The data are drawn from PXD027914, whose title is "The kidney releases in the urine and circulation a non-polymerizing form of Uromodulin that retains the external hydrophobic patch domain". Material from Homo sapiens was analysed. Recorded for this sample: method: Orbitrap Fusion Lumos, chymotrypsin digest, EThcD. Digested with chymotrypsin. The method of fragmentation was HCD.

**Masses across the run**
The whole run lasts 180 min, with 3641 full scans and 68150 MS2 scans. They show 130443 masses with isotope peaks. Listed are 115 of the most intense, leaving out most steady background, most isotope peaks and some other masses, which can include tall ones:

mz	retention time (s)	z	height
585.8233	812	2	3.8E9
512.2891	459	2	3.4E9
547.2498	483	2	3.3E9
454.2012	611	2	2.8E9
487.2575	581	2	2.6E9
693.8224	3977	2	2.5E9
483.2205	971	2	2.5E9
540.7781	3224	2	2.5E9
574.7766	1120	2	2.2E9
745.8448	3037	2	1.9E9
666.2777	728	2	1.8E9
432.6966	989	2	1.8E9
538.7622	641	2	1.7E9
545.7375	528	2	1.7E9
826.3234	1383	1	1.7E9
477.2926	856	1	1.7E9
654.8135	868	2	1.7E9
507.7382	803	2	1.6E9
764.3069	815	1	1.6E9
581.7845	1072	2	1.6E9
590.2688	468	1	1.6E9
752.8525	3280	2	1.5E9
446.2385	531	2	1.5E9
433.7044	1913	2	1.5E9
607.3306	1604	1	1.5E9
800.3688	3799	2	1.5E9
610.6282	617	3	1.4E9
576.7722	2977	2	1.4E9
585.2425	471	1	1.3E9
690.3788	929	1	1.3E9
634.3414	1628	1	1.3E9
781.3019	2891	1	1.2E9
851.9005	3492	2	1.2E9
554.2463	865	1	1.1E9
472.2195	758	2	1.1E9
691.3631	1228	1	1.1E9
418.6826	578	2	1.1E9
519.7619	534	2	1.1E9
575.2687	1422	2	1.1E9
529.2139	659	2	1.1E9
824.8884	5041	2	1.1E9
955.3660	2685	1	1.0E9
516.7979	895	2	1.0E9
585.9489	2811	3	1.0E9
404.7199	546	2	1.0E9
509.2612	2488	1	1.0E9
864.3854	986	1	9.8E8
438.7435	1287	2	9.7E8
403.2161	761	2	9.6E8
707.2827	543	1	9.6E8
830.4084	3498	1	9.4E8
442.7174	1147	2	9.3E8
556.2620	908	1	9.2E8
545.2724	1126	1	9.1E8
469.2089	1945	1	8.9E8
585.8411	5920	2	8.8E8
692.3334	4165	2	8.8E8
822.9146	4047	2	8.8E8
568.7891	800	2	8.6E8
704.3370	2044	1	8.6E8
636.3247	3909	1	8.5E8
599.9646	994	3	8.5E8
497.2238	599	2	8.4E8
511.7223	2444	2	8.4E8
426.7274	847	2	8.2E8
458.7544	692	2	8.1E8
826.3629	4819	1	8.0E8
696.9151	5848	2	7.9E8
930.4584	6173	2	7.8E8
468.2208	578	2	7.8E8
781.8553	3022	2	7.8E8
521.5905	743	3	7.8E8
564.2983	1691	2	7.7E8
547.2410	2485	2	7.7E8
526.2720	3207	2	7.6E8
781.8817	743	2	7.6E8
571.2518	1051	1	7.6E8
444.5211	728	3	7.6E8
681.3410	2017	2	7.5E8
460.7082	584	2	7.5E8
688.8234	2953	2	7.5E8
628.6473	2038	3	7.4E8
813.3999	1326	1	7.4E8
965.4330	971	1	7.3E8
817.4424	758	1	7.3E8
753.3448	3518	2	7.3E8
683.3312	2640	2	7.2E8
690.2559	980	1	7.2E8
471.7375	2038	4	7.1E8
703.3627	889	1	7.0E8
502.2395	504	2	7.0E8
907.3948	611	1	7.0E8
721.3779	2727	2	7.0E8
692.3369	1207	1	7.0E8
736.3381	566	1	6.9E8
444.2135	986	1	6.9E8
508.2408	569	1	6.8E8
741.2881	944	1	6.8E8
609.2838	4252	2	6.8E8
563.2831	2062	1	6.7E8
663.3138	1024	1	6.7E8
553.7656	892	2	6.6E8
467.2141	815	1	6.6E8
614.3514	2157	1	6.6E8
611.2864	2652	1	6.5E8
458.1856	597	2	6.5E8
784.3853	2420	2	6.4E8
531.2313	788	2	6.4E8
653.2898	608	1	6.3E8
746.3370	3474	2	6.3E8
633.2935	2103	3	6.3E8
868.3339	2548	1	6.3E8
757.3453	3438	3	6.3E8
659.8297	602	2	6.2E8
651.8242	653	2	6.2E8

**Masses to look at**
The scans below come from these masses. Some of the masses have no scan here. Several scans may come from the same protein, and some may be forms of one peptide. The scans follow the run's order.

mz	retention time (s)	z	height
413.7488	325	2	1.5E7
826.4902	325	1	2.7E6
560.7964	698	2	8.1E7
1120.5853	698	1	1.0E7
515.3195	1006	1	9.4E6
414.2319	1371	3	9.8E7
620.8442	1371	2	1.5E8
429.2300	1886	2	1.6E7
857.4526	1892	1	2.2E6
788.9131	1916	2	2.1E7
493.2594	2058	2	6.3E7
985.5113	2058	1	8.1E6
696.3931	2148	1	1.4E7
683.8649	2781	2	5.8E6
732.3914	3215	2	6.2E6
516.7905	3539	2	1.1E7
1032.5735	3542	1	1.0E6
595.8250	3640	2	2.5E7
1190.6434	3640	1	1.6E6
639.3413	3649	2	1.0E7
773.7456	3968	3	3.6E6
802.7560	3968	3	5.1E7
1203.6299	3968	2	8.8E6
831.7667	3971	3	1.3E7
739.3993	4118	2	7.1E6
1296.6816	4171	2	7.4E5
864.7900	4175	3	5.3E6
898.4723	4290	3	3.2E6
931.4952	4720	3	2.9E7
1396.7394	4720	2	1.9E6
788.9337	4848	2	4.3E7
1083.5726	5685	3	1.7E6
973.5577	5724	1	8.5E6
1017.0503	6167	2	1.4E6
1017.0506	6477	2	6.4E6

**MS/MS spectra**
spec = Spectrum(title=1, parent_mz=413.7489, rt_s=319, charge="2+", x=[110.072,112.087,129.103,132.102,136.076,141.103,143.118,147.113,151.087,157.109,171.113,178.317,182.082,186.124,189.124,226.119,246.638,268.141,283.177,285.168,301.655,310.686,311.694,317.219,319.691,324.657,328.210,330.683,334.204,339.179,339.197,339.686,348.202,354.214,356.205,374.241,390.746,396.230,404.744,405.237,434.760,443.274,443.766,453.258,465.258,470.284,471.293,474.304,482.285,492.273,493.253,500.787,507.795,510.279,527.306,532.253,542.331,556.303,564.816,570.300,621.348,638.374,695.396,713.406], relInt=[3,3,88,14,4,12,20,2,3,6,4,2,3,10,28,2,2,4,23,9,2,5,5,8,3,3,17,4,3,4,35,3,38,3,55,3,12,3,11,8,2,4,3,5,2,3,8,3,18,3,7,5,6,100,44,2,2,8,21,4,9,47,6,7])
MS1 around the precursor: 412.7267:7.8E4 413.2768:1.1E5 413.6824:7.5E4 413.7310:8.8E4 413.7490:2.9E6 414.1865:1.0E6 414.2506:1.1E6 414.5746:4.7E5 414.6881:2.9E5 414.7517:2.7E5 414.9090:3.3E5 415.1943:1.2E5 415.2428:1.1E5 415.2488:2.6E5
Explained peaks:
112.087,Imm-R-NH3
132.102,y1
171.113,y2-H2O
186.124,int. GK
189.124,y2
226.119,int. APG
246.638,b5-H2O^2
268.141,b2-NH3
283.177,int. PGK
285.168,b2
310.686,b6-H2O^2
317.219,y3
319.691,b6^2
328.210,a3
339.179,b3-NH3
339.197,b7-H2O^2
339.686,b7-NH3^2
348.202,b7^2
354.214,int. APGK
356.205,b3
374.241,y4
404.744,p-H2O^2
405.237,p-NH3^2
453.258,b4
471.293,y5
482.285,a5
492.273,b5-H2O
493.253,b5-NH3
510.279,b5
542.331,y6
621.348,b6-NH3
638.374,b6
695.396,b7
Proposed sequence: RQAPGKGL
Estimated confidence: 0.99
Source protein: Immunoglobulin gamma-1 heavy chain (P0DOX5) (or a close relative)

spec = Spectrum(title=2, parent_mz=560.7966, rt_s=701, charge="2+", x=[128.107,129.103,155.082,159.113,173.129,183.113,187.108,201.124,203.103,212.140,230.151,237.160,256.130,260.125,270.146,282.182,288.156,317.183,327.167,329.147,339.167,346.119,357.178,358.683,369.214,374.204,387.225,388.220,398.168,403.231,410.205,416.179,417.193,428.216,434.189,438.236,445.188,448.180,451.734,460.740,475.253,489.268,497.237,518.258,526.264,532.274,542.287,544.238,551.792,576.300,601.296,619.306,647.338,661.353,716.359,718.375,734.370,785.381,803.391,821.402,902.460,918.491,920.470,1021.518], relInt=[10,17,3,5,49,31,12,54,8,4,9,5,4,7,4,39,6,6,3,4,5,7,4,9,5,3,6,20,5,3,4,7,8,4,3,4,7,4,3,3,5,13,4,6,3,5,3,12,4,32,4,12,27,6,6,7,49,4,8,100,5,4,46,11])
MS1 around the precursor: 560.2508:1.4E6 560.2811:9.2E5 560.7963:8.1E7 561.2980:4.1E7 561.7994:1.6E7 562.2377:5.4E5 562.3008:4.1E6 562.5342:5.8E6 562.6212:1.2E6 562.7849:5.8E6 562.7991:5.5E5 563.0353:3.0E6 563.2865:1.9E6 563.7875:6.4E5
Explained peaks:
155.082,int. GP
159.113,int. VS-CO
173.129,a2
183.113,b2-H2O
187.108,int. VS
201.124,b2
203.103,y2
212.140,int. TK-H2O
230.151,int. TK
260.125,y3
270.146,int. TVS-H2O
282.182,b3-H2O
288.156,int. TVS
317.183,int. STK
358.683,y8-H2O^2
369.214,b4-H2O
374.204,int. STKG
387.225,b4
388.220,y4
451.734,y10-H2O^2
460.740,y10^2
489.268,y5
551.792,p-H2O^2
576.300,y6
647.338,y7
716.359,y8-H2O
734.370,y8
803.391,y9-H2O
821.402,y9
902.460,y10-H2O
918.491,b10
920.470,y10
1021.518,y11
Proposed sequence: VTVSSASTKGPS
Estimated confidence: 0.99
Source protein: Immunoglobulin gamma-1 heavy chain (P0DOX5)

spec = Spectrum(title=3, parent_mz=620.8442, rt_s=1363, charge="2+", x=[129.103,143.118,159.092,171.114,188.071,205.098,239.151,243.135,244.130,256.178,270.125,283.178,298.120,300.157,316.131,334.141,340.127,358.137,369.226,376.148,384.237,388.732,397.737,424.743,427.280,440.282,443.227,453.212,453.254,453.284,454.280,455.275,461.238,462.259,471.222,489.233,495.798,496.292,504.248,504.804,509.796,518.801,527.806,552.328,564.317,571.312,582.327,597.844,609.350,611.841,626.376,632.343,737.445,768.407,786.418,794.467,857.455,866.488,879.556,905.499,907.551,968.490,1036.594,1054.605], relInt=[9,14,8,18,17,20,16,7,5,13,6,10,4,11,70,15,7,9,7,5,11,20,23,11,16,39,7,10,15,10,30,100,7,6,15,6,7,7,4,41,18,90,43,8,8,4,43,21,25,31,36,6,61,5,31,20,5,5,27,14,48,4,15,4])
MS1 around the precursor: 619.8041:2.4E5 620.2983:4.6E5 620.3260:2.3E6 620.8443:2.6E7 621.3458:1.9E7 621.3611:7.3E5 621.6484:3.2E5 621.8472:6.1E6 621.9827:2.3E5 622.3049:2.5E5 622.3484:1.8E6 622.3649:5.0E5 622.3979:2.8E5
Explained peaks:
143.118,int. GL-CO
159.092,Imm-W
171.114,int. GL
205.098,y1
239.151,b2-NH3
243.135,int. LE
256.178,b2
283.178,int. PGK
300.157,int. GLE
316.131,y2-H2O
334.141,y2
369.226,b7^2
384.237,b3
388.732,b8-H2O^2
397.737,b8^2
427.280,a4
453.284,int. PGKGL
454.280,b9^2
455.275,b4
504.248,y4
509.796,b10-H2O^2
518.801,b10^2
552.328,b5
571.312,y10^2
582.327,int. PGKGLE
609.350,b6
611.841,p-H2O^2
632.343,y5
737.445,b7
768.407,y7-H2O
786.418,y7
794.467,b8
857.455,y8
879.556,a9
907.551,b9
968.490,y9-NH3
1036.594,b10
Proposed sequence: VRQAPGKGLEW
Estimated confidence: 0.99
Source protein: Immunoglobulin gamma-1 heavy chain (P0DOX5) (or a close relative)

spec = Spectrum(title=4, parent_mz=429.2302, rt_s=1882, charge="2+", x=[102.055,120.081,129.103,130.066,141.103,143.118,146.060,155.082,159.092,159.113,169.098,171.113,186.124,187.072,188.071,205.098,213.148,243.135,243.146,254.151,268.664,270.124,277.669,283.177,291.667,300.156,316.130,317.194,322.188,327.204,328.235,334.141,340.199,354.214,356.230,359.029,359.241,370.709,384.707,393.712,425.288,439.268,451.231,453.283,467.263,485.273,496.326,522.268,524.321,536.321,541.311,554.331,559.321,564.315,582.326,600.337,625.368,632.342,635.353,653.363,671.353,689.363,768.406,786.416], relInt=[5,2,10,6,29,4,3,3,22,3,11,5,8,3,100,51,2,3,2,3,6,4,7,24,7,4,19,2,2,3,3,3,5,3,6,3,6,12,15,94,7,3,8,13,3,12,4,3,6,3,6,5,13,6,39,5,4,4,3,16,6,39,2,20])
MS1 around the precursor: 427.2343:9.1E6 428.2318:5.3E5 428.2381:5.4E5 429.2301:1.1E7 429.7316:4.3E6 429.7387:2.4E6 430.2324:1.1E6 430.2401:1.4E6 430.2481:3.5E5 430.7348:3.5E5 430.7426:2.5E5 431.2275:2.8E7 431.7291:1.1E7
Relative to scan 3, the neutral mass is about 383.23 Da lighter. Shared peaks include scan 3's y1, y2, y5 and y7. Shifted by that mass: scan 3's b5 to 169.098 (b2 here), b7 to 354.214 (b4 here), b9 to 524.321 (b6 here), b10 to 653.363 (b7 here).
Explained peaks:
102.055,Imm-E
141.103,a2
143.118,int. GL-CO
155.082,int. PG
159.092,Imm-W
169.098,b2
171.113,int. GL
186.124,int. GK
205.098,y1
243.135,int. LE
243.146,int. GKG
254.151,b6-NH3^2
283.177,int. PGK
300.156,int. GLE
316.130,y2-H2O
334.141,y2
340.199,int. PGKG
354.214,b4
356.230,int. GKGL
384.707,y7-H2O^2
393.712,y7^2
453.283,int. PGKGL
496.326,a6
524.321,b6
582.326,int. PGKGLE
625.368,a7
632.342,y5
635.353,b7-H2O
653.363,b7
671.353,y6-H2O
689.363,y6
768.406,y7-H2O
786.416,y7
Proposed sequence: APGKGLEW
Estimated confidence: 0.99
Source protein: Immunoglobulin gamma-1 heavy chain (P0DOX5) (or a close relative)

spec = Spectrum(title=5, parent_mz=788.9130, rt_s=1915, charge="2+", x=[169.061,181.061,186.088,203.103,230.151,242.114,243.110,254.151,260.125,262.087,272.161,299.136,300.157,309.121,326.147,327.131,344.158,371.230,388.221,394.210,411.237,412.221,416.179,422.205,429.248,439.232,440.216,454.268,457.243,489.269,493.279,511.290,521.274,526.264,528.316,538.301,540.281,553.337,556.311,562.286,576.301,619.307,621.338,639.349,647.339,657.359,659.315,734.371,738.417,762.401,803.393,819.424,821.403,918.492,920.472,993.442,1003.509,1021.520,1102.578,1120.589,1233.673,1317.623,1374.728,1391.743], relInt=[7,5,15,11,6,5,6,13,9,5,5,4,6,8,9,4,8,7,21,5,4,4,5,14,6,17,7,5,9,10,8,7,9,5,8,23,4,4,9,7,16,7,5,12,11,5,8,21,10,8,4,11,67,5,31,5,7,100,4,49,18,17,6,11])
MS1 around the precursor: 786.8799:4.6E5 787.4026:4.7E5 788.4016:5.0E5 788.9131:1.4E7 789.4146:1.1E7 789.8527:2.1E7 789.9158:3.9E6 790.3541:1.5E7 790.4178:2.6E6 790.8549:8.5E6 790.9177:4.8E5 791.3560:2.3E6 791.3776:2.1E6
Compared with scan 2, the neutral mass is about 456.23 Da heavier. Shared peaks include that scan's y4, y5, y6, y7, y8, y9, y10 and y11. Shifted by that mass: scan 2's b2 to 657.359 (b7 here), b10 to 1374.728 (b15 here).
Explained peaks:
169.061,b2-NH3
186.088,b2
203.103,y2
230.151,int. TK
242.114,y3-H2O
243.110,b3
254.151,int. GTL-H2O
260.125,y3
272.161,int. GTL
326.147,b4-H2O
327.131,b4-NH3
344.158,b4
371.230,int. GTLV
388.221,y4
429.248,a5
439.232,b5-H2O
440.216,b5-NH3
457.243,b5
489.269,y5
528.316,a6
538.301,b6-H2O
556.311,b6
576.301,y6
639.349,b7-H2O
647.339,y7
657.359,b7
734.371,y8
738.417,b8-H2O
803.393,y9-H2O
821.403,y9
920.472,y10
1003.509,y11-H2O
1021.520,y11
1102.578,y12-H2O
1120.589,y12
1233.673,y13
1374.728,b15
1391.743,y15
Proposed sequence: GQGTLVTVSSASTKGPS
Estimated confidence: 0.99
Source protein: Immunoglobulin gamma-1 heavy chain (P0DOX5)

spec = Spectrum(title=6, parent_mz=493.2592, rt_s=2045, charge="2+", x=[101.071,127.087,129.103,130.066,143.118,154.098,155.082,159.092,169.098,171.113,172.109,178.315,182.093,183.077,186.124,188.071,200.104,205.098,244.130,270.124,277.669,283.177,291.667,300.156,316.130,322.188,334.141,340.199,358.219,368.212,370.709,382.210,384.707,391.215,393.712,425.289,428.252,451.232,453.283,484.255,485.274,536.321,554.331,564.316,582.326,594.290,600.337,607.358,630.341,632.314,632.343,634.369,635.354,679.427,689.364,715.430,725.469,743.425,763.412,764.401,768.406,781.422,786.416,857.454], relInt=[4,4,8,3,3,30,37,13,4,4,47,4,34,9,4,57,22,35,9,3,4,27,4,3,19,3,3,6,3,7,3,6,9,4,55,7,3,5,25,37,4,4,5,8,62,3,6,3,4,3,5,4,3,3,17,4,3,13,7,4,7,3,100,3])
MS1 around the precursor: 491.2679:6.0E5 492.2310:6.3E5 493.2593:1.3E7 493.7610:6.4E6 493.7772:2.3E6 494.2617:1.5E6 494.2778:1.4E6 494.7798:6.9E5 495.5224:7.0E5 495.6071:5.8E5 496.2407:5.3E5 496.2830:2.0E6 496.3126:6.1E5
Compared with scan 4, this peptide measures about 128.06 Da heavier. The peaks in common include that scan's y1, y2, y5, y6, y7 and y7^2. Shifted by that mass: scan 4's b7 to 781.422 (b8 here).
Explained peaks:
101.071,a1
127.087,int. PG-CO
143.118,int. GL-CO
155.082,int. PG
159.092,Imm-W
169.098,int. AP
171.113,int. GL
172.109,a2
182.093,b2-H2O
183.077,b2-NH3
186.124,int. GK
200.104,b2
205.098,y1
283.177,int. PGK
300.156,int. GLE
316.130,y2-H2O
334.141,y2
340.199,int. PGKG
382.210,b8-H2O^2
384.707,y7-H2O^2
391.215,b8^2
393.712,y7^2
428.252,int. KGLE
453.283,int. PGKGL
484.255,p-H2O^2
582.326,int. PGKGLE
632.343,y5
634.369,b7-H2O
635.354,b7-NH3
689.364,y6
763.412,b8-H2O
764.401,b8-NH3
768.406,y7-H2O
781.422,b8
786.416,y7
857.454,y8
Proposed sequence: QAPGKGLEW
Estimated confidence: 0.99
Source protein: Immunoglobulin gamma-1 heavy chain (P0DOX5) (or a close relative)

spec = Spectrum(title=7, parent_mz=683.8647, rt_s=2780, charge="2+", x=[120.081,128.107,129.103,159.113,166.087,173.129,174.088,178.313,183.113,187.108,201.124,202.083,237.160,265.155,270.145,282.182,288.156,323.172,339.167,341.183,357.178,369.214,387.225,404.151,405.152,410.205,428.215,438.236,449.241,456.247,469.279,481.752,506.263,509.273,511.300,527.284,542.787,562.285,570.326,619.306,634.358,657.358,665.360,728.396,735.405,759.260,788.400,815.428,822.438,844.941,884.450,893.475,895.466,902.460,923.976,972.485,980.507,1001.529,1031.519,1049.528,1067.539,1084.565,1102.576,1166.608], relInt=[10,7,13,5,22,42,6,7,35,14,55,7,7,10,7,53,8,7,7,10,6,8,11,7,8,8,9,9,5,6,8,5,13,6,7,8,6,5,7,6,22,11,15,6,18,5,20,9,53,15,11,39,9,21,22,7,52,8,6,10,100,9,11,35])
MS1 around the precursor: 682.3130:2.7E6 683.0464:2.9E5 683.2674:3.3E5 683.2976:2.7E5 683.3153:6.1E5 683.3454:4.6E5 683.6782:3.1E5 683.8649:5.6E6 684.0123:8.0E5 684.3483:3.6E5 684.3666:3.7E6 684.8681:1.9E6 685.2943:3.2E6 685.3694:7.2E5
Relative to scan 2, this peptide measures about 246.14 Da heavier. Shared peaks include scan 2's b2 and b4. Moved by the same mass: scan 2's y2 to 449.241 (y4 here), y3 to 506.263 (y5 here), y4 to 634.358 (y6 here), y5 to 735.405 (y7 here), y6 to 822.438 (y8 here).
Explained peaks:
120.081,Imm-F
159.113,int. VS-CO
166.087,y1
173.129,a2
183.113,b2-H2O
187.108,int. VS
201.124,b2
265.155,y2
270.145,int. TVS-H2O
282.182,b3-H2O
288.156,int. TVS
341.183,int. GPSV
369.214,b4-H2O
387.225,b4
438.236,y9-H2O^2
449.241,y4
456.247,b5-H2O
481.752,y10-H2O^2
506.263,y5
527.284,b6-H2O
542.787,b12-H2O^2
634.358,y6
735.405,y7
822.438,y8
893.475,y9
980.507,y10
1049.528,y11-H2O
1067.539,y11
1084.565,b12-H2O
1102.576,b12
1166.608,y12
Proposed sequence: VTVSSASTKGPSVF
Estimated confidence: 0.99
Source protein: Immunoglobulin gamma-1 heavy chain (P0DOX5)

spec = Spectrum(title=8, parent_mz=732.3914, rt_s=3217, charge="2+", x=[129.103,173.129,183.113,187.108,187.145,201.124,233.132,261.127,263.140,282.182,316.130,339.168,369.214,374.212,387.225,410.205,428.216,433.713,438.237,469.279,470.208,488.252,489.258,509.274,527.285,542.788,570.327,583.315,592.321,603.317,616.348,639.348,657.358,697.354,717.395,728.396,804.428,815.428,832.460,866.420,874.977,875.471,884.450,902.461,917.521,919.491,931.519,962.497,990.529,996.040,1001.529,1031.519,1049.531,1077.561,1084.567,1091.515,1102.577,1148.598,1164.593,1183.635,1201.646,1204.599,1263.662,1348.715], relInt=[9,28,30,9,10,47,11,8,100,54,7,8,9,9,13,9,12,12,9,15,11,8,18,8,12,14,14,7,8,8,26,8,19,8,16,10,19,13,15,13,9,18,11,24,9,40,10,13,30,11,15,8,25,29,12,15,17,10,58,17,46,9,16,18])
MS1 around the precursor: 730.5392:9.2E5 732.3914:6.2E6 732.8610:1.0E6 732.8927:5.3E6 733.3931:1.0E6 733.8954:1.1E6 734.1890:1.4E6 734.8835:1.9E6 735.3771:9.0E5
Compared with scan 7, this peptide measures about 97.05 Da heavier. Recurring here: scan 7's b2, b4 and b12. Moved by the same mass: that scan's y1 to 263.140 (y2 here), y5 to 603.317 (y6 here), y7 to 832.460 (y8 here), y8 to 919.491 (y9 here), y9 to 990.529 (y10 here).
Explained peaks:
173.129,a2
183.113,b2-H2O
187.108,int. VS
201.124,b2
263.140,y2
282.182,b3-H2O
369.214,b4-H2O
387.225,b4
527.285,b6-H2O
542.788,b12-H2O^2
592.321,b13-H2O^2
603.317,y6
815.428,y8-NH3
832.460,y8
902.461,y9-NH3
919.491,y9
990.529,y10
1077.561,y11
1084.567,b12-H2O
1102.577,b12
1164.593,y12
1183.635,b13-H2O
1201.646,b13
1263.662,y13
1348.715,b14
Proposed sequence: VTVSSASTKGPSVFP
Estimated confidence: 0.99
Source protein: Immunoglobulin gamma-1 heavy chain (P0DOX5)

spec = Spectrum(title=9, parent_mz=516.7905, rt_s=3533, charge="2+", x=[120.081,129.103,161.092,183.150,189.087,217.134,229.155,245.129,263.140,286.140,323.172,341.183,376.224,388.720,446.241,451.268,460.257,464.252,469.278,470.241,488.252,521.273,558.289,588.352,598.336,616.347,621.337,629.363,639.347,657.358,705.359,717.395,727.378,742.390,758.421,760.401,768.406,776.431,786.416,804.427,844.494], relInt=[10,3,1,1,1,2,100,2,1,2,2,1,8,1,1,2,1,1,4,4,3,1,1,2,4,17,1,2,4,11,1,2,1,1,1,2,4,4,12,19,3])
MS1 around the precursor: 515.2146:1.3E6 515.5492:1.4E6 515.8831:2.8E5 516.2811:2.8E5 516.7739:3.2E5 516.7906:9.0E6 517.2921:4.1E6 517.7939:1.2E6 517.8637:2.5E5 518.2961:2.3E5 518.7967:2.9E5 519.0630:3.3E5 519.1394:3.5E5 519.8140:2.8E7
Explained peaks:
120.081,Imm-F
161.092,a2
189.087,b2
217.134,int. FP-CO
229.155,y2
245.129,int. FP
341.183,int. GPSV
376.224,y3
558.289,b6
629.363,a7
639.347,b7-H2O
657.358,b7
776.431,a8
786.416,b8-H2O
804.427,b8
844.494,y8
Proposed sequence: STKGPSVFPL
Estimated confidence: 0.85
Other candidates: other (prob. 0.15)
Source protein: Immunoglobulin gamma-1 heavy chain (P0DOX5) (or a close relative)

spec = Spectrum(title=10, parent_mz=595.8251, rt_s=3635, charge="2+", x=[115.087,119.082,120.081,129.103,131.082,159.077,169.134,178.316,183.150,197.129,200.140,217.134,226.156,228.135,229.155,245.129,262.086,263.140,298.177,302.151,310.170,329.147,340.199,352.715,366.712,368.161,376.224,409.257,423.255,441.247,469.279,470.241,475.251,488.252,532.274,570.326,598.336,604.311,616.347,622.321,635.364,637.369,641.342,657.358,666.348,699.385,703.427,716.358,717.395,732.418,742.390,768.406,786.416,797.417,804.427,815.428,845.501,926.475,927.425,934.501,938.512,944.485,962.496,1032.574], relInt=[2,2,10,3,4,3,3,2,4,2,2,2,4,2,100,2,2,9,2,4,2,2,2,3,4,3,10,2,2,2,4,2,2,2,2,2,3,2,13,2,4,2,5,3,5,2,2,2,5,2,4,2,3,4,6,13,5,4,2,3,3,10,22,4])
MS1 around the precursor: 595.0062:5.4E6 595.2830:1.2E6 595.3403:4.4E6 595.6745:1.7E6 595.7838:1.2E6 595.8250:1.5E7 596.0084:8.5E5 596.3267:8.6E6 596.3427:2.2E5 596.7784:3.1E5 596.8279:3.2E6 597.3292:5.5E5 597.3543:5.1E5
Relative to scan 9, this peptide measures about 158.07 Da heavier. The peaks in common include that scan's y2 and y3. Shifted by that mass: that scan's b6 to 716.358 (b8 here), b7 to 815.428 (b9 here), b8 to 962.496 (b10 here).
Explained peaks:
120.081,Imm-F
131.082,a2
159.077,b2
217.134,int. FP-CO
229.155,y2
245.129,int. FP
329.147,b4-H2O
376.224,y3
475.251,b5
532.274,b6
716.358,b8
797.417,b9-H2O
815.428,b9
934.501,a10
944.485,b10-H2O
962.496,b10
1032.574,y10
Proposed sequence: SASTKGPSVFPL
Estimated confidence: 0.99
Source protein: Immunoglobulin gamma-1 heavy chain (P0DOX5)

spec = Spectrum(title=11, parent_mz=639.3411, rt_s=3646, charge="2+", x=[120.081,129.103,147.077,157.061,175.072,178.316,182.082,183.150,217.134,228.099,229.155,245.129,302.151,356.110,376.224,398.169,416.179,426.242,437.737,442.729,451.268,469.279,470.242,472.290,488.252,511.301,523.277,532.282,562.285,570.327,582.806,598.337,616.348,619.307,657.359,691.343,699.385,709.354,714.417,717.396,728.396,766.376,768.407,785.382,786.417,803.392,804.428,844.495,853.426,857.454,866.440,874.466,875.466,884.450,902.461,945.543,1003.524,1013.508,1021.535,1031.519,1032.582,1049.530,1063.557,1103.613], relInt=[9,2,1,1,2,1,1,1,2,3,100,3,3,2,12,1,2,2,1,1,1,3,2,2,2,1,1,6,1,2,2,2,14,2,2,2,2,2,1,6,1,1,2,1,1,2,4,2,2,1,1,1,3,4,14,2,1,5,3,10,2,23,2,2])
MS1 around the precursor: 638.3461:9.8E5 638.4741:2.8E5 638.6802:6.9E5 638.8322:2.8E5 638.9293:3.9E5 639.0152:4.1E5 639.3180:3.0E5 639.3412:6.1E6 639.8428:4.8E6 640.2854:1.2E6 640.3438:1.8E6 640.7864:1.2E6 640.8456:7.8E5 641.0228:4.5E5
Compared with scan 10, this peptide measures about 87.03 Da heavier. The peaks in common include scan 10's y2, y3 and y10. Moved by the same mass: that scan's b5 to 562.285 (b6 here), b6 to 619.307 (b7 here), b8 to 803.392 (b9 here), b9 to 902.461 (b10 here), b10 to 1049.530 (b11 here).
Explained peaks:
120.081,Imm-F
147.077,a2
157.061,b2-H2O
175.072,b2
217.134,int. FP-CO
228.099,b3-H2O
229.155,y2
245.129,int. FP
376.224,y3
416.179,b5-H2O
442.729,b10-H2O^2
562.285,b6
619.307,b7
785.382,b9-H2O
803.392,b9
844.495,y8
874.466,a10
884.450,b10-H2O
902.461,b10
945.543,y9
1021.535,a11
1031.519,b11-H2O
1032.582,y10
1049.530,b11
1103.613,y11
Proposed sequence: SSASTKGPSVFPL
Estimated confidence: 0.99
Source protein: Immunoglobulin gamma-1 heavy chain (P0DOX5)

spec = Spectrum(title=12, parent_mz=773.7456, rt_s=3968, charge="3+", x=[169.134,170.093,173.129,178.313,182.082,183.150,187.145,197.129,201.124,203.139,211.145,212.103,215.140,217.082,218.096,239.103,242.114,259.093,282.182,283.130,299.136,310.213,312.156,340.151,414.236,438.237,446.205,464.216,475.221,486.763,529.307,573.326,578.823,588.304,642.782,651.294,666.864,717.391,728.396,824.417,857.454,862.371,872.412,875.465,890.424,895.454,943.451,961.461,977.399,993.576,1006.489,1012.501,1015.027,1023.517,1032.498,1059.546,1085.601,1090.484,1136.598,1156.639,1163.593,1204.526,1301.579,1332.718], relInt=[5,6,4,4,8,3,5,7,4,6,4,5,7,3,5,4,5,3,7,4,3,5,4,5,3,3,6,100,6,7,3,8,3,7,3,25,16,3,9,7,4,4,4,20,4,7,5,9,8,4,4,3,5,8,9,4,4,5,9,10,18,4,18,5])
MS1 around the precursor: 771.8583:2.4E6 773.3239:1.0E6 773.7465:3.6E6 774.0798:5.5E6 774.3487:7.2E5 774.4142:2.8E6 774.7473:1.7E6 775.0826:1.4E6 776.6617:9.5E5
Explained peaks:
203.139,y2
242.114,b3-H2O
282.182,int. PLA
414.236,y5-H2O
438.237,b9^2
486.763,b10^2
578.823,b12^2
588.304,int. PSSKST
728.396,b8
857.454,b9-H2O
875.465,b9
1015.027,b22-NH3^2
1085.601,b11
1156.639,b12
1163.593,y13
Proposed sequence: ASTKGPSVFPLAPSSKSTSGGTAAL
Estimated confidence: 0.90
Source protein: Immunoglobulin gamma-1 heavy chain (P0DOX5) (or a close relative)
Likely also present: ITPVLQAGKAEVTGY [z=2] - y1 182.082, b2 215.140, y2 239.103, y3 340.151, y8 824.417, y9 895.454, y10 1023.517, y11 1136.598, y13 1332.718

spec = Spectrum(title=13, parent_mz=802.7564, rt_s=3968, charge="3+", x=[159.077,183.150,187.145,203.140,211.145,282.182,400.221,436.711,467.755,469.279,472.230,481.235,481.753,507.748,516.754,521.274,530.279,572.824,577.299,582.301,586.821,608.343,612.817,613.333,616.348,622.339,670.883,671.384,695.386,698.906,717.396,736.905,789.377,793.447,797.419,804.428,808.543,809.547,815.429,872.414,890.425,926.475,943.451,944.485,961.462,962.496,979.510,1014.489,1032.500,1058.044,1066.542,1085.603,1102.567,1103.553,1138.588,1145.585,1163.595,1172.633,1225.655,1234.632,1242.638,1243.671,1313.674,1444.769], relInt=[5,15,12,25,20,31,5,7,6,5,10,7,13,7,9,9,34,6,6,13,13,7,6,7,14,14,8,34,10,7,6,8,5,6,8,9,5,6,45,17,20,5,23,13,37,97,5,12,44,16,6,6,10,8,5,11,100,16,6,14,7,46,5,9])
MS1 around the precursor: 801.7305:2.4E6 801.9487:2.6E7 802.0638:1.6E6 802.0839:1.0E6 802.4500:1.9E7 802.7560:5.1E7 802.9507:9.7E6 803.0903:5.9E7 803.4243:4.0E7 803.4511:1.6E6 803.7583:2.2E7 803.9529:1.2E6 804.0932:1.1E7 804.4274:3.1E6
Against scan 12, the neutral mass is about 87.03 Da heavier. Recurring here: scan 12's y2 and y13. Shifted by that mass, divided by the ion's charge: scan 12's b8 to 815.429 (b9 here), b9 to 962.496 (b10 here), b9^2 to 481.753 (b10^2 here), b10^2 to 530.279 (b11^2 here), b11 to 1172.633 (b12 here).
Explained peaks:
159.077,b2
183.150,int. PL-CO
203.140,y2
211.145,int. PL
282.182,int. PLA
400.221,int. PSSK
481.753,b10^2
521.274,b11-H2O^2
530.279,b11^2
582.301,y13^2
586.821,b12^2
613.333,b13-H2O^2
622.339,b13^2
797.419,b9-H2O
815.429,b9
944.485,b10-H2O
962.496,b10
979.510,y11
1058.044,b23-H2O^2
1066.542,y12
1102.567,b24^2
1145.585,y13-H2O
1163.595,y13
1172.633,b12
1225.655,b13-H2O
1234.632,y14
1243.671,b13
1444.769,y16
Proposed sequence: SASTKGPSVFPLAPSSKSTSGGTAAL
Estimated confidence: 0.90
Source protein: Immunoglobulin gamma-1 heavy chain (P0DOX5)

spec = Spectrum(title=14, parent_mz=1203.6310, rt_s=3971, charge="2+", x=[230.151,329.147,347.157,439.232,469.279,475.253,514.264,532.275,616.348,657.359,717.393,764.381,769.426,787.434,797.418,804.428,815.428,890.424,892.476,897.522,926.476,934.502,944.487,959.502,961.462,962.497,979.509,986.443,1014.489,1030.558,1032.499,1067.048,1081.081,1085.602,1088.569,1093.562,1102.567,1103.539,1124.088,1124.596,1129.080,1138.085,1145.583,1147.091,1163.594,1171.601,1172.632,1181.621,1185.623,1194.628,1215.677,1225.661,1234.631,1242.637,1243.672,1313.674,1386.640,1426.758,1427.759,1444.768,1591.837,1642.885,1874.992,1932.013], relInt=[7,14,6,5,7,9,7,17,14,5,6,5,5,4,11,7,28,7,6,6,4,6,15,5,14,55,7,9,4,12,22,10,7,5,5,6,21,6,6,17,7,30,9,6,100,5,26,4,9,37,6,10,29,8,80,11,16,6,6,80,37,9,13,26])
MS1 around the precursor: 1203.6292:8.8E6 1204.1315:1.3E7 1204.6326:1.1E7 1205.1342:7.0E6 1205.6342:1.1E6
Same neutral mass as scan 13, in a different charge state and at about the same time. The peaks in common include that scan's b10, b12, b13, b24^2, y11, y13, y14 and y16.
Explained peaks:
230.151,int. TK
329.147,b4-H2O
347.157,b4
475.253,b5
514.264,b6-H2O
532.275,b6
764.381,y9
787.434,a9
797.418,b9-H2O
815.428,b9
892.476,y10
934.502,a10
944.487,b10-H2O
959.502,b20^2
962.497,b10
979.509,y11
1030.558,y22^2
1067.048,b23^2
1081.081,y23^2
1093.562,b24-H2O^2
1102.567,b24^2
1124.596,y24^2
1129.080,b25-H2O^2
1138.085,b25^2
1145.583,y13-H2O
1163.594,y13
1172.632,b12
1194.628,p-H2O^2
1215.677,a13
1225.661,b13-H2O
1234.631,y14
1243.672,b13
1426.758,y16-H2O
1427.759,b15
1444.768,y16
1591.837,y17
1642.885,b17
1874.992,y20
1932.013,y21
Proposed sequence: SASTKGPSVFPLAPSSKSTSGGTAAL
Estimated confidence: 0.99
Source protein: Immunoglobulin gamma-1 heavy chain (P0DOX5)

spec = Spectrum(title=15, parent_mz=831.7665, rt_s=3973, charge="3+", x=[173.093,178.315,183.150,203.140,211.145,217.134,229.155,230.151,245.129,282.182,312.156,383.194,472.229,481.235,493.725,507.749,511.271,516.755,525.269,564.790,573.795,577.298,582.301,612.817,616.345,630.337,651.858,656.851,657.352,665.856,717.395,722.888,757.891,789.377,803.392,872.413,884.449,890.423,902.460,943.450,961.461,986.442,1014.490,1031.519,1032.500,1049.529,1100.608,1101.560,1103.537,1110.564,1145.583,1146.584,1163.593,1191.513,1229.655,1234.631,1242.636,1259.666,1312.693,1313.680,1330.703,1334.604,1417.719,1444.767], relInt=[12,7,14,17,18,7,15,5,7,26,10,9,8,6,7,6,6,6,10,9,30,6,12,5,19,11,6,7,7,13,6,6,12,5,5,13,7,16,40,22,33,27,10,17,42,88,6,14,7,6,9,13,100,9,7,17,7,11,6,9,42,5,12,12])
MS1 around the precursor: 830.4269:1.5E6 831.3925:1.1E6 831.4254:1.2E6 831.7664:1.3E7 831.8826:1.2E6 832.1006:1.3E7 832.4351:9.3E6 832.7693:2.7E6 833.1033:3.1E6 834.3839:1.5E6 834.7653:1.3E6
Against scan 14, the neutral mass is about 87.03 Da heavier. Recurring here: that scan's y13, y14 and y16. Moved by the same mass, divided by the ion's charge: that scan's b9 to 902.460 (b10 here), b10 to 1049.529 (b11 here), b12 to 1259.666 (b13 here), b13 to 1330.703 (b14 here), b23^2 to 1110.564 (b24^2 here).
Explained peaks:
173.093,int. TA
183.150,int. PL-CO
203.140,y2
211.145,int. PL
217.134,int. FP-CO
230.151,int. TK
245.129,int. FP
282.182,int. PLA
516.755,b11-NH3^2
525.269,b11^2
564.790,b12-H2O^2
573.795,b12^2
582.301,y13^2
630.337,b13^2
656.851,b14-H2O^2
657.352,b14-H2O^2 iso1
665.856,b14^2
722.888,y16^2
757.891,b16^2
803.392,b9
884.449,b10-H2O
902.460,b10
1032.500,b11-NH3
1049.529,b11
1101.560,b24-H2O^2
1110.564,b24^2
1145.583,y13-H2O
1146.584,b12
1163.593,y13
1234.631,y14
1242.636,b13-NH3
1259.666,b13
1312.693,b14-H2O
1313.680,b14-NH3
1330.703,b14
1444.767,y16
Proposed sequence: SSASTKGPSVFPLAPSSKSTSGGTAAL
Estimated confidence: 0.90
Source protein: Immunoglobulin gamma-1 heavy chain (P0DOX5)

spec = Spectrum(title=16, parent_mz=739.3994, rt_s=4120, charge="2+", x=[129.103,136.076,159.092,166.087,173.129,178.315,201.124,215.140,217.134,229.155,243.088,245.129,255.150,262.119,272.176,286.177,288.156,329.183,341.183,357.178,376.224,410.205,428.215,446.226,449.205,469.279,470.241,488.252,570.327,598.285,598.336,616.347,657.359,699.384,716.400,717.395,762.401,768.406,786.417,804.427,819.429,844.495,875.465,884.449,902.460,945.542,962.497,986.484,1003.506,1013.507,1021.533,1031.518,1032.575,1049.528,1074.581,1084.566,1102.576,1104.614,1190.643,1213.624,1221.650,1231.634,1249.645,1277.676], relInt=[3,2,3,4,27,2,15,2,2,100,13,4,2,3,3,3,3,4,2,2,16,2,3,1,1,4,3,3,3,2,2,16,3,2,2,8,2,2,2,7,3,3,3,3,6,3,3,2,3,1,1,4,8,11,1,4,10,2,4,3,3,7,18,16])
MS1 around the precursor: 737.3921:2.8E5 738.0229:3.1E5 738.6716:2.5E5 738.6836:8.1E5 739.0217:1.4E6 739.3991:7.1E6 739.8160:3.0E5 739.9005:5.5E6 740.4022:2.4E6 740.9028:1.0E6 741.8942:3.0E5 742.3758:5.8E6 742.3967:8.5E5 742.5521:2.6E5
Compared with scan 11, the neutral mass is about 200.12 Da heavier. The peaks in common include scan 11's y2, y3, y8, y9 and y10. Shifted by that mass: scan 11's b6 to 762.401 (b8 here), b7 to 819.429 (b9 here), b9 to 1003.506 (b11 here), b10 to 1102.576 (b12 here), b11 to 1249.645 (b13 here).
Explained peaks:
173.129,a2
201.124,b2
217.134,int. FP-CO
229.155,y2
245.129,int. FP
288.156,b3
341.183,int. GPSV
357.178,b4-H2O
376.224,y3
428.215,b5-H2O
446.226,b5
716.400,y7
762.401,b8
819.429,b9
844.495,y8
945.542,y9
986.484,b11-NH3
1003.506,b11
1032.575,y10
1074.581,a12
1084.566,b12-H2O
1102.576,b12
1190.643,y12
1221.650,a13
1231.634,b13-H2O
1249.645,b13
1277.676,y13
Proposed sequence: TVSSASTKGPSVFPL
Estimated confidence: 0.99
Source protein: Immunoglobulin gamma-1 heavy chain (P0DOX5)

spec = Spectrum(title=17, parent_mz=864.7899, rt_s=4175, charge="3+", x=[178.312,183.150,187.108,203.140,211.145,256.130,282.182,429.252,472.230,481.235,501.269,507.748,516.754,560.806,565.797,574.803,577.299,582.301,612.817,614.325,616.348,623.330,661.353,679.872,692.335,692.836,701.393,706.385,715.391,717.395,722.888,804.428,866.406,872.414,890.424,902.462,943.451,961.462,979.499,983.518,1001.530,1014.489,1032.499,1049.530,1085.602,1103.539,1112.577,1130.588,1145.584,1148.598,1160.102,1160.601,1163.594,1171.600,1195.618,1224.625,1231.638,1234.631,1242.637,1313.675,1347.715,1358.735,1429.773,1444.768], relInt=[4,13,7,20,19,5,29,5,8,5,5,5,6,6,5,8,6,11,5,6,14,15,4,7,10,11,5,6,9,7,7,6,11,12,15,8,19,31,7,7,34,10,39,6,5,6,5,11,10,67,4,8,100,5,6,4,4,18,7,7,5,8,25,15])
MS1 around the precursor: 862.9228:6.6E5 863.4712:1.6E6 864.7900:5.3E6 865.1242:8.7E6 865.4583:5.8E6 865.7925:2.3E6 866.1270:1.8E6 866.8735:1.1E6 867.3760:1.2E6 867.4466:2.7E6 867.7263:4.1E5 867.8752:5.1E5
Against scan 15, this peptide measures about 99.07 Da heavier. Recurring here: that scan's y2, y13, y13^2, y14, y16 and y16^2. Shifted by that mass, divided by the ion's charge: scan 15's b9 to 902.462 (b10 here), b10 to 1001.530 (b11 here), b11 to 1148.598 (b12 here), b11^2 to 574.803 (b12^2 here), b12^2 to 623.330 (b13^2 here).
Explained peaks:
183.150,int. PL-CO
187.108,b2
203.140,y2
211.145,int. PL
256.130,b3-H2O
282.182,int. PLA
429.252,int. FPLA
501.269,b11^2
565.797,b12-H2O^2
574.803,b12^2
582.301,y13^2
614.325,b13-H2O^2
623.330,b13^2
661.353,b7
679.872,b14^2
706.385,b15-H2O^2
715.391,b15^2
722.888,y16^2
902.462,b10
983.518,b11-H2O
1001.530,b11
1130.588,b12-H2O
1145.584,y13-H2O
1148.598,b12
1160.102,b25^2
1160.601,b25^2 iso1
1163.594,y13
1195.618,b26^2
1234.631,y14
1347.715,y15
1358.735,b14
1429.773,b15
1444.768,y16
Proposed sequence: VSSASTKGPSVFPLAPSSKSTSGGTAAL
Estimated confidence: 0.90
Source protein: Immunoglobulin gamma-1 heavy chain (P0DOX5)

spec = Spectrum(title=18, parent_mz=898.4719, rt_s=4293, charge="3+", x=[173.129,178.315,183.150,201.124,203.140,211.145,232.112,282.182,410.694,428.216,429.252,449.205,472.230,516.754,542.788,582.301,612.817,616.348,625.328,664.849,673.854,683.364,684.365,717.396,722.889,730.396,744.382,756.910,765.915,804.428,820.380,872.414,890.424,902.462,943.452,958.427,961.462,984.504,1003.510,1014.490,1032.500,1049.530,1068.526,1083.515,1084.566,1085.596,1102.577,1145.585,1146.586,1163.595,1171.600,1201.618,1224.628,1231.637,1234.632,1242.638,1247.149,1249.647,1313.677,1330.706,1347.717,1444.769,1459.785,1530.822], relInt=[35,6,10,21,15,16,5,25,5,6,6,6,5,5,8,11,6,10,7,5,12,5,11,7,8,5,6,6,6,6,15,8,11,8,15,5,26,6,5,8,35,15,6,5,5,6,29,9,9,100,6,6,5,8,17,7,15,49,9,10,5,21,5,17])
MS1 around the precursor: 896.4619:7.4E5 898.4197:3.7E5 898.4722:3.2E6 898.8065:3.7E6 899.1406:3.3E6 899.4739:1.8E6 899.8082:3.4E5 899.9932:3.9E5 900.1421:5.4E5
Compared with scan 17, this peptide measures about 101.05 Da heavier. Recurring here: that scan's y2, y13, y13^2, y14, y15, y16 and y16^2. Moved by the same mass, divided by the ion's charge: scan 17's b10 to 1003.510 (b11 here), b11 to 1102.577 (b12 here), b12 to 1249.647 (b13 here), b12^2 to 625.328 (b13^2 here), b13^2 to 673.854 (b14^2 here).
Explained peaks:
173.129,a2
183.150,int. PL-CO
201.124,b2
203.140,y2
211.145,int. PL
282.182,int. PLA
428.216,b5-H2O
429.252,int. FPLA
542.788,b12-H2O^2
582.301,y13^2
625.328,b13^2
664.849,b14-H2O^2
673.854,b14^2
722.889,y16^2
730.396,b15^2
756.910,b16-H2O^2
765.915,b16^2
1003.510,b11
1084.566,b12-H2O
1102.577,b12
1145.585,y13-H2O
1146.586,y13-H2O iso1
1163.595,y13
1201.618,b26-H2O^2
1231.637,b13-H2O
1234.632,y14
1247.149,y27^2
1249.647,b13
1347.717,y15
1444.769,y16
1459.785,b15
1530.822,b16
Proposed sequence: TVSSASTKGPSVFPLAPSSKSTSGGTAAL
Estimated confidence: 0.90
Source protein: Immunoglobulin gamma-1 heavy chain (P0DOX5)

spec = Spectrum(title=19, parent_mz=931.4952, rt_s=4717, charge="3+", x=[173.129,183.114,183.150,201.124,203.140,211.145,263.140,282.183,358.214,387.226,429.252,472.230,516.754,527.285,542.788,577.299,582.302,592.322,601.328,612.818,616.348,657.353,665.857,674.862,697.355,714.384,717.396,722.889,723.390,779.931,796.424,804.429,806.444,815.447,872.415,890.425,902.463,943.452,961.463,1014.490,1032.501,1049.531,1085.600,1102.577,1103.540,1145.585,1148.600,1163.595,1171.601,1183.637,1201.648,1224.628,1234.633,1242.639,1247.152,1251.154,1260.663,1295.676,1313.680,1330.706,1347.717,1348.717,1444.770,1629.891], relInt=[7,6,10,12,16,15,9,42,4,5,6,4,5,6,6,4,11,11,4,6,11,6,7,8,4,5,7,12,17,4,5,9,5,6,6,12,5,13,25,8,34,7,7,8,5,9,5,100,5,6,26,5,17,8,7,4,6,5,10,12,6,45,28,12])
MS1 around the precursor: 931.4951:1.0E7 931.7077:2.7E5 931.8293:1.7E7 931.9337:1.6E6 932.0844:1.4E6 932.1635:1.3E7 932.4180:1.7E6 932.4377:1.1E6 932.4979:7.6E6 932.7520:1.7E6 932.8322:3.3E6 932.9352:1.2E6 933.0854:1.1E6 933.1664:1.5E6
Against scan 18, the neutral mass is about 99.07 Da heavier. Shared peaks include that scan's y2, y13, y13^2, y14, y15, y16, y16^2 and y27^2. Moved by the same mass, divided by the ion's charge: that scan's b11 to 1102.577 (b12 here), b12 to 1201.648 (b13 here), b13 to 1348.717 (b14 here), b13^2 to 674.862 (b14^2 here), b14^2 to 723.390 (b15^2 here).
Explained peaks:
173.129,a2
183.114,b2-H2O
183.150,int. PL-CO
201.124,b2
203.140,y2
211.145,int. PL
282.183,b3-H2O
358.214,int. FPL
387.226,b4
429.252,int. FPLA
527.285,b6-H2O
542.788,b12-H2O^2
582.302,y13^2
592.322,b13-H2O^2
601.328,b13^2
665.857,b14-H2O^2
674.862,b14^2
714.384,b15-H2O^2
722.889,y16^2
723.390,b15^2
779.931,b16^2
796.424,y17^2
806.444,b17-H2O^2
815.447,b17^2
1102.577,b12
1145.585,y13-H2O
1163.595,y13
1183.637,b13-H2O
1201.648,b13
1234.633,y14
1247.152,y27^2
1251.154,b27-H2O^2
1295.676,b28^2
1330.706,b14-H2O
1347.717,y15
1348.717,b14
1444.770,y16
1629.891,b17
Proposed sequence: VTVSSASTKGPSVFPLAPSSKSTSGGTAAL
Estimated confidence: 0.90
Source protein: Immunoglobulin gamma-1 heavy chain (P0DOX5)

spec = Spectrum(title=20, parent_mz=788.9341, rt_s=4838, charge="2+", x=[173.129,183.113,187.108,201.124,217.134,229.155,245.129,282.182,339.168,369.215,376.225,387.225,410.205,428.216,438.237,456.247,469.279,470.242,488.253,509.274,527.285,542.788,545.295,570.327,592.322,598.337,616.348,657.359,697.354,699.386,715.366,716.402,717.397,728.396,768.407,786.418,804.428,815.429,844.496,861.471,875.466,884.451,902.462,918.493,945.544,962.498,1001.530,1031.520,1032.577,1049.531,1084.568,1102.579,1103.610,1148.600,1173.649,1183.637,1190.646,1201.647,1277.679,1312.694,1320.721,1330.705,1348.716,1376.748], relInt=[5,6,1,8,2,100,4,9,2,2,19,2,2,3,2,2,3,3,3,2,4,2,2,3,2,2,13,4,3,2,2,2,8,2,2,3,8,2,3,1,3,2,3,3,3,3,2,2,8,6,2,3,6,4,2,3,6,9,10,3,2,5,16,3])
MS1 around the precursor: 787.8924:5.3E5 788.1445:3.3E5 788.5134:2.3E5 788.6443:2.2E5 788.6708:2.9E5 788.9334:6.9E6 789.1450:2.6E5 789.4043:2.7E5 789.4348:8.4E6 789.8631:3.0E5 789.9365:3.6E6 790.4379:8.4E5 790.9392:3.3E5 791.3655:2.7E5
Against scan 16, this peptide measures about 99.07 Da heavier. The peaks in common include scan 16's y2, y3, y7, y8, y9, y10, y12 and y13. Moved by the same mass: that scan's b3 to 387.225 (b4 here), b5 to 545.295 (b6 here), b8 to 861.471 (b9 here), b9 to 918.493 (b10 here), b11 to 1102.579 (b12 here).
Explained peaks:
173.129,a2
183.113,b2-H2O
187.108,int. VS
201.124,b2
217.134,int. FP-CO
229.155,y2
245.129,int. FP
282.182,b3-H2O
369.215,b4-H2O
376.225,y3
387.225,b4
456.247,b5-H2O
527.285,b6-H2O
542.788,b12-H2O^2
545.295,b6
592.322,b13-H2O^2
715.366,b8-H2O
716.402,y7
844.496,y8
861.471,b9
918.493,b10
945.544,y9
1032.577,y10
1084.568,b12-H2O
1102.579,b12
1103.610,y11
1173.649,a13
1183.637,b13-H2O
1190.646,y12
1201.647,b13
1277.679,y13
1320.721,a14
1330.705,b14-H2O
1348.716,b14
1376.748,y14
Proposed sequence: VTVSSASTKGPSVFPL
Estimated confidence: 0.99
Source protein: Immunoglobulin gamma-1 heavy chain (P0DOX5)

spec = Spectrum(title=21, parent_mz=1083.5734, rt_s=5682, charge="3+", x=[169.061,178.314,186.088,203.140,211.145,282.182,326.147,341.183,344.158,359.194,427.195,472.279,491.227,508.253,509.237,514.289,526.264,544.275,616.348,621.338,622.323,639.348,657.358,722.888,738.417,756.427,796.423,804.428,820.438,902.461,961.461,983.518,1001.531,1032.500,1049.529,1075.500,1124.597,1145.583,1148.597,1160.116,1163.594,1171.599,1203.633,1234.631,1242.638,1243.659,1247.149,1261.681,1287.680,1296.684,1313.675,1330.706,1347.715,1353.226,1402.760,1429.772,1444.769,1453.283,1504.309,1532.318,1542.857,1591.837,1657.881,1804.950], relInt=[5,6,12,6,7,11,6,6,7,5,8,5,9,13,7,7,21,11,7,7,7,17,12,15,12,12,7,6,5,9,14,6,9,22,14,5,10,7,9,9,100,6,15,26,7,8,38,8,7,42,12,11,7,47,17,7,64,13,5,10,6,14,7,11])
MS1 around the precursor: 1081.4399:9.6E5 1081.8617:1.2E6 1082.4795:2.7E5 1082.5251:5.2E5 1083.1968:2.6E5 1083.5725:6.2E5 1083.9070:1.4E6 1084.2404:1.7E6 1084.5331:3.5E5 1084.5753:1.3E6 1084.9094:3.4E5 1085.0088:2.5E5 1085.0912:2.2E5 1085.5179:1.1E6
Compared with scan 19, this peptide measures about 456.23 Da heavier. Recurring here: that scan's y2, y13, y14, y15, y16, y16^2, y17^2 and y27^2. Shifted by that mass: that scan's b2 to 657.358 (b7 here), b13 to 1657.881 (b18 here), b14 to 1804.950 (b19 here).
Explained peaks:
169.061,b2-NH3
186.088,b2
203.140,y2
211.145,int. PL
282.182,int. PLA
326.147,b4-H2O
341.183,int. GPSV
344.158,b4
639.348,b7-H2O
657.358,b7
722.888,y16^2
738.417,b8-H2O
756.427,b8
796.423,y17^2
820.438,b18-H2O^2
983.518,b11-H2O
1001.531,b11
1124.597,y24^2
1145.583,y13-H2O
1160.116,y25^2
1163.594,y13
1171.599,b13-H2O
1203.633,y26^2
1234.631,y14
1247.149,y27^2
1287.680,y28-H2O^2
1296.684,y28^2
1347.715,y15
1444.769,y16
1453.283,y31^2
1532.318,y33^2
1591.837,y17
1657.881,b18
1804.950,b19
Proposed sequence: GQGTLVTVSSASTKGPSVFPLAPSSKSTSGGTAAL
Estimated confidence: 0.90
Source protein: Immunoglobulin gamma-1 heavy chain (P0DOX5)

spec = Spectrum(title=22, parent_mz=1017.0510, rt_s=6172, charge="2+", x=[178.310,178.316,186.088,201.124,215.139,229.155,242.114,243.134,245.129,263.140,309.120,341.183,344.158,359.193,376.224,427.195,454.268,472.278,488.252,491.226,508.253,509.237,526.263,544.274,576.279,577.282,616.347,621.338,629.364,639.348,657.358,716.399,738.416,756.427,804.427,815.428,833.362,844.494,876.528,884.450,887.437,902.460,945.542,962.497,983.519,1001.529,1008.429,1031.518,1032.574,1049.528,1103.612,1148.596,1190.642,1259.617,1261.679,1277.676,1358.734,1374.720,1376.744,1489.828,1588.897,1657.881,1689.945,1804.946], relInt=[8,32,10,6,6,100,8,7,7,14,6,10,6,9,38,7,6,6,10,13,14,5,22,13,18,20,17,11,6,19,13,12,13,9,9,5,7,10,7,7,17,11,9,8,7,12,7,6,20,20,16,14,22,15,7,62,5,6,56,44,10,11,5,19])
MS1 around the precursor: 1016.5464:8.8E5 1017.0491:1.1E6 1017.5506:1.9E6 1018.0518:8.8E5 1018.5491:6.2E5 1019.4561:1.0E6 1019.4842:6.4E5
Against scan 20, this peptide measures about 456.23 Da heavier. The peaks in common include that scan's y7, y8, y9, y10, y11, y12, y13 and y14. Moved by the same mass: that scan's b2 to 657.358 (b7 here), b6 to 1001.529 (b11 here), b10 to 1374.720 (b15 here), b13 to 1657.881 (b18 here), b14 to 1804.946 (b19 here).
Explained peaks:
186.088,b2
201.124,int. VT
215.139,int. TL
229.155,y2
242.114,int. GPS
245.129,int. FP
341.183,int. GPSV
344.158,b4
376.224,y3
629.364,a7
639.348,y13^2
657.358,b7
716.399,y7
738.416,b8-H2O
756.427,b8
844.494,y8
945.542,y9
983.519,b11-H2O
1001.529,b11
1032.574,y10
1103.612,y11
1190.642,y12
1277.676,y13
1358.734,y14-H2O
1374.720,b15
1376.744,y14
1657.881,b18
1689.945,y17
1804.946,b19
Proposed sequence: GQGTLVTVSSASTKGPSVFPL
Estimated confidence: 0.99
Source protein: Immunoglobulin gamma-1 heavy chain (P0DOX5)

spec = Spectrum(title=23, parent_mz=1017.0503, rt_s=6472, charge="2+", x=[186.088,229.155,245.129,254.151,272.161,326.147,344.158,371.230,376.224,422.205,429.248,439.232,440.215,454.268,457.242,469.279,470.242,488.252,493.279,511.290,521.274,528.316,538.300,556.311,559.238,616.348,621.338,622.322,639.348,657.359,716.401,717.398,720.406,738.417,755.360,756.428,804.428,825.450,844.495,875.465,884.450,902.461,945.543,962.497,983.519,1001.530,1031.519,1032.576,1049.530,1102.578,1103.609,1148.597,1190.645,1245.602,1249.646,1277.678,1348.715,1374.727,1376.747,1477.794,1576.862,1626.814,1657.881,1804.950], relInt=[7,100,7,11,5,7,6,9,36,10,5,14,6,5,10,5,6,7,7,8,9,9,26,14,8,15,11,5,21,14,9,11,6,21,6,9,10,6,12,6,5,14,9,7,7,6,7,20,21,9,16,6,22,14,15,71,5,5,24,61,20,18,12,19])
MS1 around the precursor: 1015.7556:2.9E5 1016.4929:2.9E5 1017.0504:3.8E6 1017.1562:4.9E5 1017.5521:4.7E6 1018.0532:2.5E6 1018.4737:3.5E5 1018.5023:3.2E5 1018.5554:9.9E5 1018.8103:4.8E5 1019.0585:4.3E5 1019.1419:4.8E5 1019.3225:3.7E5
The same precursor as scan 22, but 5 min later. Recurring here: scan 22's y8, y9, y10, y11, y12, y13, y13^2 and y14.
Explained peaks:
186.088,b2
229.155,y2
245.129,int. FP
254.151,int. GTL-H2O
272.161,int. GTL
326.147,b4-H2O
344.158,b4
371.230,int. GTLV
376.224,y3
429.248,a5
439.232,b5-H2O
440.215,b5-NH3
457.242,b5
528.316,a6
538.300,b6-H2O
556.311,b6
639.348,y13^2
657.359,b7
716.401,y7
738.417,b8-H2O
756.428,b8
825.450,b9-H2O
844.495,y8
945.543,y9
983.519,b11-H2O
1001.530,b11
1032.576,y10
1103.609,y11
1190.645,y12
1277.678,y13
1374.727,b15
1376.747,y14
1477.794,y15
1576.862,y16
1657.881,b18
1804.950,b19
Proposed sequence: GQGTLVTVSSASTKGPSVFPL
Estimated confidence: 0.99
Source protein: Immunoglobulin gamma-1 heavy chain (P0DOX5)

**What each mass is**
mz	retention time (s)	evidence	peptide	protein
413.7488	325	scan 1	RQAPGKGL	Immunoglobulin gamma-1 heavy chain (P0DOX5) (or a close relative)
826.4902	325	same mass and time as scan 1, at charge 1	RQAPGKGL	Immunoglobulin gamma-1 heavy chain (P0DOX5) (or a close relative)
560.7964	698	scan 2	VTVSSASTKGPS	Immunoglobulin gamma-1 heavy chain (P0DOX5)
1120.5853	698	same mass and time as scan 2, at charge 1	VTVSSASTKGPS	Immunoglobulin gamma-1 heavy chain (P0DOX5)
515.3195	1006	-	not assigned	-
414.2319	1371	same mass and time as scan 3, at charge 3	VRQAPGKGLEW	Immunoglobulin gamma-1 heavy chain (P0DOX5) (or a close relative)
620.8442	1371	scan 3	VRQAPGKGLEW	Immunoglobulin gamma-1 heavy chain (P0DOX5) (or a close relative)
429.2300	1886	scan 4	APGKGLEW	Immunoglobulin gamma-1 heavy chain (P0DOX5) (or a close relative)
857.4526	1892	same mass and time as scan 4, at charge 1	APGKGLEW	Immunoglobulin gamma-1 heavy chain (P0DOX5) (or a close relative)
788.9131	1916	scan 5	GQGTLVTVSSASTKGPS	Immunoglobulin gamma-1 heavy chain (P0DOX5)
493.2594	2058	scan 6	QAPGKGLEW	Immunoglobulin gamma-1 heavy chain (P0DOX5) (or a close relative)
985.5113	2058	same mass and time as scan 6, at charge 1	QAPGKGLEW	Immunoglobulin gamma-1 heavy chain (P0DOX5) (or a close relative)
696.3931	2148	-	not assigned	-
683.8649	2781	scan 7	VTVSSASTKGPSVF	Immunoglobulin gamma-1 heavy chain (P0DOX5)
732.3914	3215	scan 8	VTVSSASTKGPSVFP	Immunoglobulin gamma-1 heavy chain (P0DOX5)
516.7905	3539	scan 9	STKGPSVFPL	Immunoglobulin gamma-1 heavy chain (P0DOX5) (or a close relative)
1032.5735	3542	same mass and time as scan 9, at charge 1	STKGPSVFPL	Immunoglobulin gamma-1 heavy chain (P0DOX5) (or a close relative)
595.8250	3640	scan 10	SASTKGPSVFPL	Immunoglobulin gamma-1 heavy chain (P0DOX5)
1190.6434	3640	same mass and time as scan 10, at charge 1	SASTKGPSVFPL	Immunoglobulin gamma-1 heavy chain (P0DOX5)
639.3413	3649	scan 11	SSASTKGPSVFPL	Immunoglobulin gamma-1 heavy chain (P0DOX5)
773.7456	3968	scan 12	ASTKGPSVFPLAPSSKSTSGGTAAL	Immunoglobulin gamma-1 heavy chain (P0DOX5) (or a close relative)
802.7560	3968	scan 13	SASTKGPSVFPLAPSSKSTSGGTAAL	Immunoglobulin gamma-1 heavy chain (P0DOX5)
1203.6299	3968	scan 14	SASTKGPSVFPLAPSSKSTSGGTAAL	Immunoglobulin gamma-1 heavy chain (P0DOX5)
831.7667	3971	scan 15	SSASTKGPSVFPLAPSSKSTSGGTAAL	Immunoglobulin gamma-1 heavy chain (P0DOX5)
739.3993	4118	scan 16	TVSSASTKGPSVFPL	Immunoglobulin gamma-1 heavy chain (P0DOX5)
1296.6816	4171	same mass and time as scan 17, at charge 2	VSSASTKGPSVFPLAPSSKSTSGGTAAL	Immunoglobulin gamma-1 heavy chain (P0DOX5)
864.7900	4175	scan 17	VSSASTKGPSVFPLAPSSKSTSGGTAAL	Immunoglobulin gamma-1 heavy chain (P0DOX5)
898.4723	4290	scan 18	TVSSASTKGPSVFPLAPSSKSTSGGTAAL	Immunoglobulin gamma-1 heavy chain (P0DOX5)
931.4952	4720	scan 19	VTVSSASTKGPSVFPLAPSSKSTSGGTAAL	Immunoglobulin gamma-1 heavy chain (P0DOX5)
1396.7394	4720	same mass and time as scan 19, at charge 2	VTVSSASTKGPSVFPLAPSSKSTSGGTAAL	Immunoglobulin gamma-1 heavy chain (P0DOX5)
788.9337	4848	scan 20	VTVSSASTKGPSVFPL	Immunoglobulin gamma-1 heavy chain (P0DOX5)
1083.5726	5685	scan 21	GQGTLVTVSSASTKGPSVFPLAPSSKSTSGGTAAL	Immunoglobulin gamma-1 heavy chain (P0DOX5)
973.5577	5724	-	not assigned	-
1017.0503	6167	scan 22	GQGTLVTVSSASTKGPSVFPL	Immunoglobulin gamma-1 heavy chain (P0DOX5)
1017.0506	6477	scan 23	GQGTLVTVSSASTKGPSVFPL	Immunoglobulin gamma-1 heavy chain (P0DOX5)

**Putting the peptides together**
- Scans 1, 2, 3, 4, 5, 6, 7, 8, 9, 10, 11, 12, 13, 14, 15, 16, 17, 18, 19, 20, 21, 22 and 23: 21 peptides of Immunoglobulin gamma-1 heavy chain (P0DOX5). These scans cover residues 37-47 and 110-144 of its 449 residues. 6 of the peptides could also come from a close relative.